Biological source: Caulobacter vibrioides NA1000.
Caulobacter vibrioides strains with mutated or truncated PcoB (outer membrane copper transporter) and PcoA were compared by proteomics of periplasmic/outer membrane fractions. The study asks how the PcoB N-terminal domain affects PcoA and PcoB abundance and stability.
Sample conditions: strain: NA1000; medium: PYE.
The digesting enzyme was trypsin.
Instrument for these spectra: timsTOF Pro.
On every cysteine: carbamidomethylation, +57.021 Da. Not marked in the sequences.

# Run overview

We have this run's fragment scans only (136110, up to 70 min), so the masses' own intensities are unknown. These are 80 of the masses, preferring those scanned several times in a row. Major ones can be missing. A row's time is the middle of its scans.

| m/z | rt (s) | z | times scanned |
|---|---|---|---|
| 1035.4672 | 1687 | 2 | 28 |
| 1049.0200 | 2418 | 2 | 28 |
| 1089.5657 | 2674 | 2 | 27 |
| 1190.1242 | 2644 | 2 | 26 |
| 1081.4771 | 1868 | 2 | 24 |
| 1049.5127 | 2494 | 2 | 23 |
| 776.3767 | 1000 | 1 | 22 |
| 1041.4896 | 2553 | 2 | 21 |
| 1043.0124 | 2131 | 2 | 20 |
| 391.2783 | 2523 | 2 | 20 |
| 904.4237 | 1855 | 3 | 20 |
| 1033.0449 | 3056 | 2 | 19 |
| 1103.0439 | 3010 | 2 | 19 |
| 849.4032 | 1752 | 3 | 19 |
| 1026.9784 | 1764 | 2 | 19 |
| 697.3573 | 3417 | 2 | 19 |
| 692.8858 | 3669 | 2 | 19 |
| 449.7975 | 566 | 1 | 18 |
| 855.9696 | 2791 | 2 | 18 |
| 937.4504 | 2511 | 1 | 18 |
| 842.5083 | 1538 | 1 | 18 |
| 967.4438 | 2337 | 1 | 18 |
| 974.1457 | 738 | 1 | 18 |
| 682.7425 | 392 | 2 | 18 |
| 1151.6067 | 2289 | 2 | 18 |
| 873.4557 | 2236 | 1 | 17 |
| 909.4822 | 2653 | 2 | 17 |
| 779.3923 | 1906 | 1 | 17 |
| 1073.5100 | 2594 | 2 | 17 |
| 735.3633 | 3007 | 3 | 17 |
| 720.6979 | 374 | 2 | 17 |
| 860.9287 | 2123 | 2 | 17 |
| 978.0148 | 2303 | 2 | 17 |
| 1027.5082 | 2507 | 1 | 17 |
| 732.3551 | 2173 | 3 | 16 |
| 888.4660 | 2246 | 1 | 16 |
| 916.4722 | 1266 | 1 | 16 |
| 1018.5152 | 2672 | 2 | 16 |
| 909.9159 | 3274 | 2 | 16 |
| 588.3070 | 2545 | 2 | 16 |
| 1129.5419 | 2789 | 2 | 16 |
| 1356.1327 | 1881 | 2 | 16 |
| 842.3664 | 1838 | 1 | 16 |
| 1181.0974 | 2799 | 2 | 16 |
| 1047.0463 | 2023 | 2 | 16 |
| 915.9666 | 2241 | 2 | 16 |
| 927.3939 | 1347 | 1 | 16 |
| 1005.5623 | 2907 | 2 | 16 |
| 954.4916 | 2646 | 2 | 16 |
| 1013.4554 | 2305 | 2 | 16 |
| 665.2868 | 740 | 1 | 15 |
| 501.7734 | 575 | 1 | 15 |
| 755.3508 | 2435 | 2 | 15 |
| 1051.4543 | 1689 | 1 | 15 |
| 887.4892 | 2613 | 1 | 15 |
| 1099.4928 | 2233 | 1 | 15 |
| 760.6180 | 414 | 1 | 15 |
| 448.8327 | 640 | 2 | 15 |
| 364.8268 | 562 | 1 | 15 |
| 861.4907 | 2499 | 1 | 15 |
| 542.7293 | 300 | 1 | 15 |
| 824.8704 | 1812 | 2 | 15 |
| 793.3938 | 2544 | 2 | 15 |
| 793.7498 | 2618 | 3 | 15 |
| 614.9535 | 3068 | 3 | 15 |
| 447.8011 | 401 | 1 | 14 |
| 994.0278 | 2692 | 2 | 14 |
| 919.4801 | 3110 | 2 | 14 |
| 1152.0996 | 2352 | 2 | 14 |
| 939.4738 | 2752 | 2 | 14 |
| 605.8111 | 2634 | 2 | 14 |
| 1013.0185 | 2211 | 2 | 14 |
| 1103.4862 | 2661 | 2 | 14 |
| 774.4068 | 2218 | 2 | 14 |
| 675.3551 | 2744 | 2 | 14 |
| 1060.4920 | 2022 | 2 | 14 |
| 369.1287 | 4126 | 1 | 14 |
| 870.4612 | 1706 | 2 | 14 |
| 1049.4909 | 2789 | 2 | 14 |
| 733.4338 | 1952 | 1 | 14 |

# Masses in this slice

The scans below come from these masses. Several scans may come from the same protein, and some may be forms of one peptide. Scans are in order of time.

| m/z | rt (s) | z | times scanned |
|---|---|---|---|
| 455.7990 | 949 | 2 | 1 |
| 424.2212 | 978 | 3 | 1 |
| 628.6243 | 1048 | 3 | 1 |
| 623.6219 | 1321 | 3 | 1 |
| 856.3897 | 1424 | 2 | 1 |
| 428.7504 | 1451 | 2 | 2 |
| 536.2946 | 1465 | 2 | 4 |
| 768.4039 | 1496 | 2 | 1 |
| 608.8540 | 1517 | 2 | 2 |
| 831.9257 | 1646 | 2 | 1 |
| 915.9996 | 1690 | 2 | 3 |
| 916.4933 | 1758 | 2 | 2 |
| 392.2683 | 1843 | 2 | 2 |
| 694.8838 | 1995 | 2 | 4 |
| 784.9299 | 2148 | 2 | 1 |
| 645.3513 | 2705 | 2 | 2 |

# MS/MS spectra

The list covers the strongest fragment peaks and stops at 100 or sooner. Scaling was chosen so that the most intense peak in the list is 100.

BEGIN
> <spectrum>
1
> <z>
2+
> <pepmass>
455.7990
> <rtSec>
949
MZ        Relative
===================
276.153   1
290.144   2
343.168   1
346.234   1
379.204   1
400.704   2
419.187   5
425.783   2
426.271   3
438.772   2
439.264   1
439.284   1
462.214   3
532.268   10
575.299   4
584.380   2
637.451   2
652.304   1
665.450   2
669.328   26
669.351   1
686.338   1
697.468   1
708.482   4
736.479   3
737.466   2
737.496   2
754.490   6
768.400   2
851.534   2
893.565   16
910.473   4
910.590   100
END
Leading candidate: RGLKPLAR
Chance of being right: 0.90
Alternatives: n/a
Identified fragments:
y(5): 584.38
y(6): 697.47
y(7): 754.49
b(7): 736.48
y(4)-17: 439.26
y(7)-17: 737.47
a(7): 708.48
precursor: 910.59

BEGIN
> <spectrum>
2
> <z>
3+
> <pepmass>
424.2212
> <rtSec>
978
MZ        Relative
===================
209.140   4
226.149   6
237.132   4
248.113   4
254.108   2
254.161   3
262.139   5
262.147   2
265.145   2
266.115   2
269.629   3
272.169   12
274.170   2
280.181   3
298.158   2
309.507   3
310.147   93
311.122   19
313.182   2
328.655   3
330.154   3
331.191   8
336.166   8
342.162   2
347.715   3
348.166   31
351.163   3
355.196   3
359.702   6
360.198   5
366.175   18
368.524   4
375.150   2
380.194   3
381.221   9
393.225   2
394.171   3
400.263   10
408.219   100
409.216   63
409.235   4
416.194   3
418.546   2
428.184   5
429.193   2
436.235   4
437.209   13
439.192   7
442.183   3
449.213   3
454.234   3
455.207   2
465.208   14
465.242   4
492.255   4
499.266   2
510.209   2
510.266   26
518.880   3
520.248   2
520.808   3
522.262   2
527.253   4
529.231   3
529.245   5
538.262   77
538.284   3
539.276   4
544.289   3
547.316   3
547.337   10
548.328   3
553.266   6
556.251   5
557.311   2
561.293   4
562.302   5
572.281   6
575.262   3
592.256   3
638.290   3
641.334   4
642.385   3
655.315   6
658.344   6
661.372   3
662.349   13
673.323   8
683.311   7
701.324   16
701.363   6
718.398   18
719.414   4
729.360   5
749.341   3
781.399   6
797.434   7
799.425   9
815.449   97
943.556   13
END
Leading candidate: DDPKPGNFKPR
Chance of being right: 0.99
Alternatives: n/a
Identified fragments:
y(2): 272.17
y(3): 400.26
y(4): 547.34
y(4)^2+: 274.17
y(5): 661.37
y(5)^2+: 331.19
y(6): 718.40
y(6)^2+: 359.70
y(7): 815.45
y(8): 943.56
y(9)^2+: 520.81
b(5): 553.27
y(2)-18: 254.16
y(6)-17: 701.36
precursor-17^3+: 418.55
int PGNF: 416.19
int PGNFK: 544.29
int PKPGNF: 641.33

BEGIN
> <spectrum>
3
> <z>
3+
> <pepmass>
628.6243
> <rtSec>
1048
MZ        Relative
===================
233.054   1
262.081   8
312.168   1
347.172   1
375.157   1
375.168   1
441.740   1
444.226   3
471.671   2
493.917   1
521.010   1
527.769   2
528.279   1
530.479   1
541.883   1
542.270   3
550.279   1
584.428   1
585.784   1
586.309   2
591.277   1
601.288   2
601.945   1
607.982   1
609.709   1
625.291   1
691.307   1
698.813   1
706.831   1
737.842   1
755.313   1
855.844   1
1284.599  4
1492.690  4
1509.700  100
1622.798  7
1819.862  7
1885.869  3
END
Leading candidate: GGM(ox)LPQDDTAPGQRPGDR
Chance of being right: 0.90
Alternatives: n/a
Identified fragments:
y(3): 347.17
y(4): 444.23
y(10)^2+: 527.77
y(12): 1284.60
y(13)^2+: 706.83
y(14): 1509.70
y(15): 1622.80
b(3): 262.08
b(4): 375.17
y(14)-17: 1492.69

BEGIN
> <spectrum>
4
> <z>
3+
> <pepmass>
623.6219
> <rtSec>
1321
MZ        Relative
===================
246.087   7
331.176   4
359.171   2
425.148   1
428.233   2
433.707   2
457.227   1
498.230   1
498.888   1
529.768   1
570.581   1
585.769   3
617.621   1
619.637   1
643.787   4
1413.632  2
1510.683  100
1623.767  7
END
Leading candidate: GGMLPQDDTAPGQ(deam)RPGDR
Chance of being right: 0.50
Alternatives: n/a
Identified fragments:
y(11)^2+: 585.77
y(13): 1413.63
y(14): 1510.68
y(15): 1623.77
b(3): 246.09
b(4): 359.17
y(8)-17^2+: 433.71
a(4): 331.18
precursor-18^3+: 617.62

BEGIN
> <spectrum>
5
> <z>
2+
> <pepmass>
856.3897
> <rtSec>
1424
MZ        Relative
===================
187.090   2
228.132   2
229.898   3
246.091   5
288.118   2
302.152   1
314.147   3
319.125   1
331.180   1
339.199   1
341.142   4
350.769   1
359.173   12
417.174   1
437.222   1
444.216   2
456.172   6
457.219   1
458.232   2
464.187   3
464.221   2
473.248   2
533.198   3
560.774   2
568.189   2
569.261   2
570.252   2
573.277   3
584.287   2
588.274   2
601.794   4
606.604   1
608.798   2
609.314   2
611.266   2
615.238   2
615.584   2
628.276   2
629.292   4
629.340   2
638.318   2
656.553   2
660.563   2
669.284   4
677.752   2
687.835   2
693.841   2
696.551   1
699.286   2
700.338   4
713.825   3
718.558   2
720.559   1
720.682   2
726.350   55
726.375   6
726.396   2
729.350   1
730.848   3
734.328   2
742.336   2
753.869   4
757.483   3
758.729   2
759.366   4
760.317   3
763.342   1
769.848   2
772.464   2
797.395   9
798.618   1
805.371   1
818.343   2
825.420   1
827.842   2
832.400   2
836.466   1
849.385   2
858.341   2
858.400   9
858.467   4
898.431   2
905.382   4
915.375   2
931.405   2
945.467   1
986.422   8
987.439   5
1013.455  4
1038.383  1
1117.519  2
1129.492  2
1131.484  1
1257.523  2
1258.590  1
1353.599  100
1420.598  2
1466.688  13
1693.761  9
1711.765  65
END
Leading candidate: GGMLPQDDTAPGQRPGD
Chance of being right: 0.99
Alternatives: n/a
Identified fragments:
y(3): 288.12
y(4): 444.22
y(6): 629.29
y(7): 726.35
y(8): 797.40
y(9): 898.43
y(10): 1013.46
y(13): 1353.60
y(14): 1466.69
b(3): 246.09
b(4): 359.17
b(6): 584.29
b(9): 915.38
b(10): 986.42
a(4): 331.18
precursor: 1711.77
int GML: 302.15
int LPQ: 339.20
int PQD: 341.14
int PQDD: 456.17

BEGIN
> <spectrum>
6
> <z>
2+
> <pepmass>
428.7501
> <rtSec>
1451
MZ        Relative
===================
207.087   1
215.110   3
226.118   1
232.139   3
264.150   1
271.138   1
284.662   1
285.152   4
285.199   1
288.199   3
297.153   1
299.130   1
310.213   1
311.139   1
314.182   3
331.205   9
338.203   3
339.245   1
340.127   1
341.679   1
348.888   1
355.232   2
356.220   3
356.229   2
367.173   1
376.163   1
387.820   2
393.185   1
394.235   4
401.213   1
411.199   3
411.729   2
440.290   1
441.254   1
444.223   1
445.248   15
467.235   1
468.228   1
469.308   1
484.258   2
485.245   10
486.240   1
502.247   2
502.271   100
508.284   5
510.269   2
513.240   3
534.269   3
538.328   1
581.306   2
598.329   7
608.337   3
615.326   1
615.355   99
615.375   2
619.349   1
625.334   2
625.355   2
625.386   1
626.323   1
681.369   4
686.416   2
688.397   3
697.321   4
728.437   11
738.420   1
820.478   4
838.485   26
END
Leading candidate: QLLGNVGR
Chance of being right: 0.99
Alternatives: n/a
Identified fragments:
y(2): 232.14
y(3): 331.21
y(4): 445.25
y(5): 502.27
y(6): 615.36
y(7): 728.44
b(3): 355.23
b(6): 625.36
y(2)-17: 215.11
y(3)-17: 314.18
y(5)-17: 485.25
y(6)-17: 598.33
b(3)-17: 338.20
b(5)-18: 508.28
b(6)-17: 608.34
int GNV: 271.14
int LGN: 285.15

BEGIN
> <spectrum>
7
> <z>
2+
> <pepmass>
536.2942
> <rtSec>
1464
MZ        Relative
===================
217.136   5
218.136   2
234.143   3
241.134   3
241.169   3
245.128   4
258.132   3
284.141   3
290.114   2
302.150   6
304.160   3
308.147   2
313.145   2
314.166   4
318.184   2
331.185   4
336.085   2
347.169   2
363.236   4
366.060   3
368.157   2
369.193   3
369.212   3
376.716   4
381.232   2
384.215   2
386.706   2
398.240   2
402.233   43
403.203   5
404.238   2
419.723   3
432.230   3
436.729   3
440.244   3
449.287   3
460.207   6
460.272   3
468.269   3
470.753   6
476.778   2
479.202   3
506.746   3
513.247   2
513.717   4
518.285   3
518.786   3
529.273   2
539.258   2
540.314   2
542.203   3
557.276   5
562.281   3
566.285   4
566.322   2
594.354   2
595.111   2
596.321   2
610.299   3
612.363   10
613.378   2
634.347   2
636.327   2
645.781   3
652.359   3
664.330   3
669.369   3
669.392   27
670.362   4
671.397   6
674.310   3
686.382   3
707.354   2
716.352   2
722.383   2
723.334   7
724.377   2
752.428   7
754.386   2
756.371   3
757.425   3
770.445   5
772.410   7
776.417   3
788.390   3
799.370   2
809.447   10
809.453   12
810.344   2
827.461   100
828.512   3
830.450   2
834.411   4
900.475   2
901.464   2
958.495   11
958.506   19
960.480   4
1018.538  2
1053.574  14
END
Leading candidate: IMGTGPIPASK
Chance of being right: 0.99
Alternatives: n/a
Identified fragments:
y(2): 234.14
y(4): 402.23
y(6): 612.36
y(7): 669.39
y(8): 770.45
y(9): 827.46
y(10): 958.51
b(2): 245.13
b(3): 302.15
b(4): 403.20
b(6): 557.28
b(7): 670.36
y(6)-18: 594.35
y(8)-18: 752.43
y(8)-18^2+: 376.72
y(9)-18: 809.45
y(10)-18^2+: 470.75
b(3)-18: 284.14
b(6)-18: 539.26
b(7)-18: 652.36
a(2): 217.14
int MGT: 290.11
int TGPI: 369.21

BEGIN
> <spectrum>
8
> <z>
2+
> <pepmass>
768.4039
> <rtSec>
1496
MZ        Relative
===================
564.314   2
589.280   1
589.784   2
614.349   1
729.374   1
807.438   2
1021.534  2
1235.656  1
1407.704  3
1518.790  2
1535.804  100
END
Leading candidate: KGDTIVDKDEFIR
Chance of being right: 0.90
Alternatives: n/a
Identified fragments:
y(4): 564.31
y(6): 807.44
y(8): 1021.53
y(10): 1235.66
y(12): 1407.70
b(6): 614.35
b(7): 729.37
precursor: 1535.80

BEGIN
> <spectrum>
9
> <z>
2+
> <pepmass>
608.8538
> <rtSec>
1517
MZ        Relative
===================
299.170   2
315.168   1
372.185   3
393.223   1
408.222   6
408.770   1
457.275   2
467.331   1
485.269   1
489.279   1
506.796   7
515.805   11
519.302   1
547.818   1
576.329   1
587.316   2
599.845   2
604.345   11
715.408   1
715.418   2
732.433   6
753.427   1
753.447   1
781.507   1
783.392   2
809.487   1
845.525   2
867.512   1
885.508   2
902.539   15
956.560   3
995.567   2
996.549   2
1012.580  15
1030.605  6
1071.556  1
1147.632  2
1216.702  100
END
Leading candidate: SVQGLKPVFNK
Chance of being right: 0.99
Alternatives: n/a
Identified fragments:
y(3): 408.22
y(5): 604.35
y(6): 732.43
y(7): 845.53
y(8): 902.54
y(9): 1030.61
y(9)^2+: 515.81
b(3): 315.17
b(4): 372.19
b(5): 485.27
b(8): 809.49
b(9): 956.56
y(4)-18: 489.28
y(5)-17: 587.32
y(6)-17: 715.42
y(8)-17: 885.51
a(5): 457.28
precursor-18^2+: 599.85
precursor: 1216.70
int QGL: 299.17

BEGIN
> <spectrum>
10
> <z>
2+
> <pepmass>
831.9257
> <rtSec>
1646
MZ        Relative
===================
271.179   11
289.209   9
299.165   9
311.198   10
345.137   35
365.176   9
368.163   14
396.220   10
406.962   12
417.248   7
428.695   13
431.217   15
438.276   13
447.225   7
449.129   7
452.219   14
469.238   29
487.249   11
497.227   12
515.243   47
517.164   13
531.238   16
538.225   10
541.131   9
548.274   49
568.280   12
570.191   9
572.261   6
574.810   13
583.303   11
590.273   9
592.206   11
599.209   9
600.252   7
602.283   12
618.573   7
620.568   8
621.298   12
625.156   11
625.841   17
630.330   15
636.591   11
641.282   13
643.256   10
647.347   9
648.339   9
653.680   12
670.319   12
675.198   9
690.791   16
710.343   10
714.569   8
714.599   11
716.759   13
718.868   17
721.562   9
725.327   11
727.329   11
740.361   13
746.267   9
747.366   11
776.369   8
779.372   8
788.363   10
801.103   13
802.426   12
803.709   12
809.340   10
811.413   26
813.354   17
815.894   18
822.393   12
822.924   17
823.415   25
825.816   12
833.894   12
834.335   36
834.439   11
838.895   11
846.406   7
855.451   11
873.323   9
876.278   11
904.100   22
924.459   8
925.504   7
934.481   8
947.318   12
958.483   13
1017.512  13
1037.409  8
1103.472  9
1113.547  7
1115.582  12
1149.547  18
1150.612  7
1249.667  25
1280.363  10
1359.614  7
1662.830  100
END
Leading candidate: VAGADTPQLYVTSGQR
Chance of being right: 0.90
Alternatives: n/a
Identified fragments:
y(4): 447.23
y(5): 548.27
y(6): 647.35
y(10)^2+: 574.81
y(11): 1249.67
b(6): 515.24
b(8): 740.36
b(11): 1115.58
y(6)-17: 630.33
b(6)-18: 497.23
a(6): 487.25
precursor-18^2+: 822.92
precursor-17^2+: 823.42

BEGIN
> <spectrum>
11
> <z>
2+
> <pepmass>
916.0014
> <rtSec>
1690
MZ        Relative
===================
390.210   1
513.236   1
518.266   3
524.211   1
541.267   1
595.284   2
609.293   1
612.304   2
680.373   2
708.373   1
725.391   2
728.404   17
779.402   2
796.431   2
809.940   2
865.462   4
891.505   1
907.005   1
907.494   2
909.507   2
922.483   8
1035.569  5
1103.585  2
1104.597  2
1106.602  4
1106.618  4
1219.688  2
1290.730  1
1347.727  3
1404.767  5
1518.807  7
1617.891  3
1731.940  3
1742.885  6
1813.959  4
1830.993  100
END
Leading candidate: VNVNGGAIAIGHPIGASGAR
Chance of being right: 0.99
Alternatives: n/a
Identified fragments:
y(4): 390.21
y(6): 518.27
y(8): 728.40
y(9): 865.46
y(10): 922.48
y(11): 1035.57
y(12): 1106.60
y(13): 1219.69
y(14): 1290.73
y(16): 1404.77
y(17): 1518.81
y(18): 1617.89
y(19): 1731.94
b(6): 541.27
b(7): 612.30
b(8): 725.39
b(9): 796.43
b(10): 909.51
b(12): 1103.59
b(7)-17: 595.28
b(8)-17: 708.37
b(9)-17: 779.40
b(10)-18: 891.51
precursor-17^2+: 907.49
precursor: 1830.99
b(12) iso1: 1104.60

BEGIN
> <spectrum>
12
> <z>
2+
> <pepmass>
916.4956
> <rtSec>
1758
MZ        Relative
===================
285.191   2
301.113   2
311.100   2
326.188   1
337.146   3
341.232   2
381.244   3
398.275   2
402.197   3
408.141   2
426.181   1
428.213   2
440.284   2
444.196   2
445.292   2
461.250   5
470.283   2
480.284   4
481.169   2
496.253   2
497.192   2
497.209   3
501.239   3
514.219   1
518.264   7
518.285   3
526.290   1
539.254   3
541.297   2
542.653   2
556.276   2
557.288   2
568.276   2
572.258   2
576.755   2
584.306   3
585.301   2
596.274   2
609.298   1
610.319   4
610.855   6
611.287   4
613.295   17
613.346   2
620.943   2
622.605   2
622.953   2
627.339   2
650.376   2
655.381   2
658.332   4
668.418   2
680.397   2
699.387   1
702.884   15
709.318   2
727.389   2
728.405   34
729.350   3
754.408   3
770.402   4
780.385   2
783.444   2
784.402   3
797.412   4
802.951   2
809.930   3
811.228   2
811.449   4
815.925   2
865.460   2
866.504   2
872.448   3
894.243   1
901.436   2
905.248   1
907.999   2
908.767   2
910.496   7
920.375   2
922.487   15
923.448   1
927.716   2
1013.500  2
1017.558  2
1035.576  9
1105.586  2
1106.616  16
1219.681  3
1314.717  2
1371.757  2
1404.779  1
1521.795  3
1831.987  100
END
Relative to scan 11, the neutral mass is about 0.99 Da heavier. Recurring here: that scan's y(6), y(8), y(9), y(10), y(11), y(12), y(13) and y(16). Shifted by that mass: that scan's b(7) to 613.30, b(9) to 797.41, b(10) to 910.50.
Leading candidate: VNVN(deam)GGAIAIGHPIGASGAR
Chance of being right: 0.95
Alternatives: n/a
Identified fragments:
y(5): 461.25
y(6): 518.26
y(8): 728.41
y(9): 865.46
y(10): 922.49
y(11): 1035.58
y(11)^2+: 518.29
y(12): 1106.62
y(13): 1219.68
y(16): 1404.78
y(16)^2+: 702.88
y(18)^2+: 809.93
b(4): 428.21
b(7): 613.30
b(9): 797.41
b(10): 910.50
b(14): 1314.72
b(15): 1371.76
y(6)-17: 501.24
y(7)-18: 613.35
y(11)-18: 1017.56
b(7)-17: 596.27
b(9)-17: 780.39
a(3): 285.19
a(7): 585.30
precursor: 1831.99
int N(deam)GGA: 301.11

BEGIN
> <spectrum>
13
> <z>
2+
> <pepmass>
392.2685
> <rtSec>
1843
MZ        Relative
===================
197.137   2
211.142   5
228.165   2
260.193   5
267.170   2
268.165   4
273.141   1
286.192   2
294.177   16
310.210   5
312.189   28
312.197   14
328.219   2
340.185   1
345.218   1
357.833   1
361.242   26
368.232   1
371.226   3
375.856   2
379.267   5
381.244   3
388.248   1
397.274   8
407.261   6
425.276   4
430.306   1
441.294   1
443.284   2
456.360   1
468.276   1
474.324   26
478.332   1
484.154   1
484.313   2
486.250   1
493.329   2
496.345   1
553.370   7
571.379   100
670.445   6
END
Leading candidate: IVPITIK
Chance of being right: 0.99
Alternatives: n/a
Identified fragments:
y(2): 260.19
y(3): 361.24
y(4): 474.32
y(5): 571.38
y(5)^2+: 286.19
y(6): 670.45
b(3): 310.21
y(5)-18: 553.37
int PI: 211.14
int PIT-18: 294.18
int PIT: 312.19
int ITI: 328.22
int PITI: 425.28

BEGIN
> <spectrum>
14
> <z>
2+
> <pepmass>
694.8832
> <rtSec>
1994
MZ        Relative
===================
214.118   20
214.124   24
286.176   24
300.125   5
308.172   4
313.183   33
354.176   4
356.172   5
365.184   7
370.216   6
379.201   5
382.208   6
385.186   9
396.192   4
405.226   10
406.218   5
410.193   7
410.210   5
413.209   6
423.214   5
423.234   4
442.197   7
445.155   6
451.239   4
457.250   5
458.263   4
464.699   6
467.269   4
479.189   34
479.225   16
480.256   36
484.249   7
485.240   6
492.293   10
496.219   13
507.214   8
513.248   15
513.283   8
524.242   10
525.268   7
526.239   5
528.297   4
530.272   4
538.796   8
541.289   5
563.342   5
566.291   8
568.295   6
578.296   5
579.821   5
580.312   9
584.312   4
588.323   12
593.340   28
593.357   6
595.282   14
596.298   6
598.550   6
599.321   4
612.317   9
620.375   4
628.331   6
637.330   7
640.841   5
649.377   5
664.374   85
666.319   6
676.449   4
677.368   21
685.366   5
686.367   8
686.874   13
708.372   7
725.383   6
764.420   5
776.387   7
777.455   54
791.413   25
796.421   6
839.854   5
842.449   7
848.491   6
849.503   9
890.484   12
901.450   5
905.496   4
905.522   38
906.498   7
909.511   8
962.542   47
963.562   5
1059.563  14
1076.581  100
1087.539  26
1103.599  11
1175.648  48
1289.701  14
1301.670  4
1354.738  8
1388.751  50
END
Against scan 11, this peptide measures about 442.24 Da lighter. Recurring here: that scan's b(7), b(8), b(9), b(10) and b(12). Moved by the same mass: scan 11's y(8) to 286.18 (y(3) here), y(9) to 423.23 (y(4) here), y(10) to 480.26 (y(5) here), y(11) to 593.34 (y(6) here), y(12) to 664.37 (y(7) here).
Leading candidate: VNVNGGAIAIGHPIG
Chance of being right: 0.99
Alternatives: n/a
Identified fragments:
y(3): 286.18
y(4): 423.23
y(5): 480.26
y(6): 593.34
y(7): 664.37
y(8): 777.46
y(9): 848.49
y(10): 905.52
y(11): 962.54
y(12): 1076.58
y(12)^2+: 538.80
y(13): 1175.65
y(13)^2+: 588.32
y(14): 1289.70
b(2): 214.12
b(3): 313.18
b(5): 484.25
b(7): 612.32
b(8): 725.38
b(9): 796.42
b(10): 909.51
b(12): 1103.60
y(4)-18: 405.23
y(12)-17: 1059.56
y(13)-17^2+: 579.82
b(4)-17: 410.21
b(6)-17: 524.24
b(7)-17: 595.28
b(8)-17: 708.37
a(7): 584.31
precursor-17^2+: 686.37
precursor: 1388.75
int IGH: 308.17
precursor-17^2+ iso1: 686.87

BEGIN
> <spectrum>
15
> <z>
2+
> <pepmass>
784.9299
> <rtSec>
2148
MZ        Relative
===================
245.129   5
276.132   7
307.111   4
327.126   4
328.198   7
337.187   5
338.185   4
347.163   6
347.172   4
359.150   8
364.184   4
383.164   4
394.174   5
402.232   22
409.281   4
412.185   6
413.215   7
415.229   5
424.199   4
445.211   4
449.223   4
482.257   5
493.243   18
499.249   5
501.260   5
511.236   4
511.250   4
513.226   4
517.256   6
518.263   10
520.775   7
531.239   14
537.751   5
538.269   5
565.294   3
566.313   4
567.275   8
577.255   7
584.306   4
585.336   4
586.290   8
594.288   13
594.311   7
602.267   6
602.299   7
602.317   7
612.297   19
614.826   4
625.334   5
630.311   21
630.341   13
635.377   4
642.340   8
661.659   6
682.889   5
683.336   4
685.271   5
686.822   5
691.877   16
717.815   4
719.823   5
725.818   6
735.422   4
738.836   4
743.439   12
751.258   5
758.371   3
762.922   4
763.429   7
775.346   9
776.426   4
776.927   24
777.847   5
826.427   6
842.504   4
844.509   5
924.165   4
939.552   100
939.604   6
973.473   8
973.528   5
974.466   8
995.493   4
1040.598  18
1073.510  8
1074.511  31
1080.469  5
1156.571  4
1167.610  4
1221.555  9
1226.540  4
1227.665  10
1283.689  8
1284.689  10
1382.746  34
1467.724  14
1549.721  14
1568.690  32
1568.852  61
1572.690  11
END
Leading candidate: VSVGDATPVIIDPASK
Chance of being right: 0.99
Alternatives: n/a
Identified fragments:
y(4): 402.23
y(5): 517.26
y(6): 630.34
y(7): 743.44
y(8): 842.50
y(9): 939.55
y(10): 1040.60
y(13): 1283.69
y(13)^2+: 642.34
y(14): 1382.75
y(14)^2+: 691.88
b(7): 630.31
b(9): 826.43
b(12): 1167.61
y(5)-18: 499.25
b(6)-18: 511.25
b(7)-18: 612.30
a(7): 602.32
precursor-17^2+: 776.43
precursor: 1568.85
int PVIIDP: 635.38
y(13) iso1: 1284.69

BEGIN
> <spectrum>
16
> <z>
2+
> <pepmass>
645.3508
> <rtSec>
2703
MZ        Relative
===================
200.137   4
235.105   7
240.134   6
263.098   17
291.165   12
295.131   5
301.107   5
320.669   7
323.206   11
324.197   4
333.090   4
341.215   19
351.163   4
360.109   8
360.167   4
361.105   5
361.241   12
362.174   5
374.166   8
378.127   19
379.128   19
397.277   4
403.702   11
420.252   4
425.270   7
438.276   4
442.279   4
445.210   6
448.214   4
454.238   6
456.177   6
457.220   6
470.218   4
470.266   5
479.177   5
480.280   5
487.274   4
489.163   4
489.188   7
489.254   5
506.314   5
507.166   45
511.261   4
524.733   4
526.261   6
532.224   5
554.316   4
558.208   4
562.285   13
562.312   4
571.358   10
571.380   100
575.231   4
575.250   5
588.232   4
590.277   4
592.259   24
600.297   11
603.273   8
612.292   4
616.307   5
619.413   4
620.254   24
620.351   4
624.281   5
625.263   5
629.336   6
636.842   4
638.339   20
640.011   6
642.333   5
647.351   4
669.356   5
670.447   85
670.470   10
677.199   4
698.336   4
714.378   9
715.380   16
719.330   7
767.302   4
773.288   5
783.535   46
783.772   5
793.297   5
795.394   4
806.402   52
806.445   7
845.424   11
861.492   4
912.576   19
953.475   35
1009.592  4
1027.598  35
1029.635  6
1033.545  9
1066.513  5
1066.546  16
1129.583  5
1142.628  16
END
Relative to scan 13, the neutral mass is about 506.16 Da heavier. Shared peaks include scan 13's y(3), y(5) and y(6).
Leading candidate: FDDEIVPITIK
Chance of being right: 0.99
Alternatives: n/a
Identified fragments:
y(3): 361.24
y(5): 571.38
y(6): 670.45
y(7): 783.54
y(8): 912.58
y(9): 1027.60
y(10): 1142.63
b(2): 263.10
b(3): 378.13
b(4): 507.17
b(5): 620.25
b(6): 719.33
y(9)-18: 1009.59
b(4)-18: 489.16
a(2): 235.11
a(4): 479.18
a(5): 592.26
precursor-17^2+: 636.84

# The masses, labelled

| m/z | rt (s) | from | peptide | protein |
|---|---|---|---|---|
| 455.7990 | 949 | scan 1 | RGLKPLAR | Acetyl-CoA acetyltransferase (A0A0H3C5Q0) |
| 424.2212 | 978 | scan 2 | DDPKPGNFKPR | Aminopeptidase N (A0A0H3C9F4) |
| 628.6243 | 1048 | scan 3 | GGM(ox)LPQDDTAPGQRPGDR | bamE |
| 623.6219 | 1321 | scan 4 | GGMLPQDDTAPGQ(deam)RPGDR (only a guess) | bamE, if the peptide is right |
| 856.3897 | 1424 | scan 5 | GGMLPQDDTAPGQRPGD | bamE |
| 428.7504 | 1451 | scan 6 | QLLGNVGR | bamE |
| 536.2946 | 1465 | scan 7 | IMGTGPIPASK | Acetyl-CoA acetyltransferase (A0A0H3C5Q0) |
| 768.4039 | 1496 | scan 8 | KGDTIVDKDEFIR | Acetyl-CoA acetyltransferase (A0A0H3C5Q0) |
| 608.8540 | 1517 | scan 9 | SVQGLKPVFNK | Acetyl-CoA acetyltransferase (A0A0H3C5Q0) |
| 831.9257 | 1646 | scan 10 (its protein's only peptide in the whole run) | VAGADTPQLYVTSGQR | Beta-glucosidase (A0A0H3C8A9) (rests on one peptide) |
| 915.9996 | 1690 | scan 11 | VNVNGGAIAIGHPIGASGAR | Acetyl-CoA acetyltransferase (A0A0H3C5Q0) |
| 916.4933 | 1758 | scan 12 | VNVN(deam)GGAIAIGHPIGASGAR | Acetyl-CoA acetyltransferase (A0A0H3C5Q0) |
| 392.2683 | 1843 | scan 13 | IVPITIK | Acetyl-CoA acetyltransferase (A0A0H3C5Q0) |
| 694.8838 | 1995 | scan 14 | VNVNGGAIAIGHPIG | Acetyl-CoA acetyltransferase (A0A0H3C5Q0) |
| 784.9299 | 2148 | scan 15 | VSVGDATPVIIDPASK | Aminopeptidase N (A0A0H3C9F4) |
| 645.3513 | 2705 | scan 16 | FDDEIVPITIK | Acetyl-CoA acetyltransferase (A0A0H3C5Q0) |

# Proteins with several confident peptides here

- Scans 1, 7, 8, 9, 11, 12, 13, 14 and 16: 8 peptides of Acetyl-CoA acetyltransferase (CCNA_00544, A0A0H3C5Q0). These scans cover residues 194-204, 207-219, 226-236, 266-273, 286-296 and 336-355 of its 391 residues.
- Scans 2 and 15: 2 peptides of Aminopeptidase N (CCNA_02281, A0A0H3C9F4). These scans cover residues 449-459 and 539-554 of its 593 residues.
- Scans 3, 5 and 6: 3 peptides of Beta-barrel assembly machine (BAM) protein BamE (bamE, A0A0H3C826). These scans cover residues 135-160 of its 160 residues. Scan 4 may belong here too.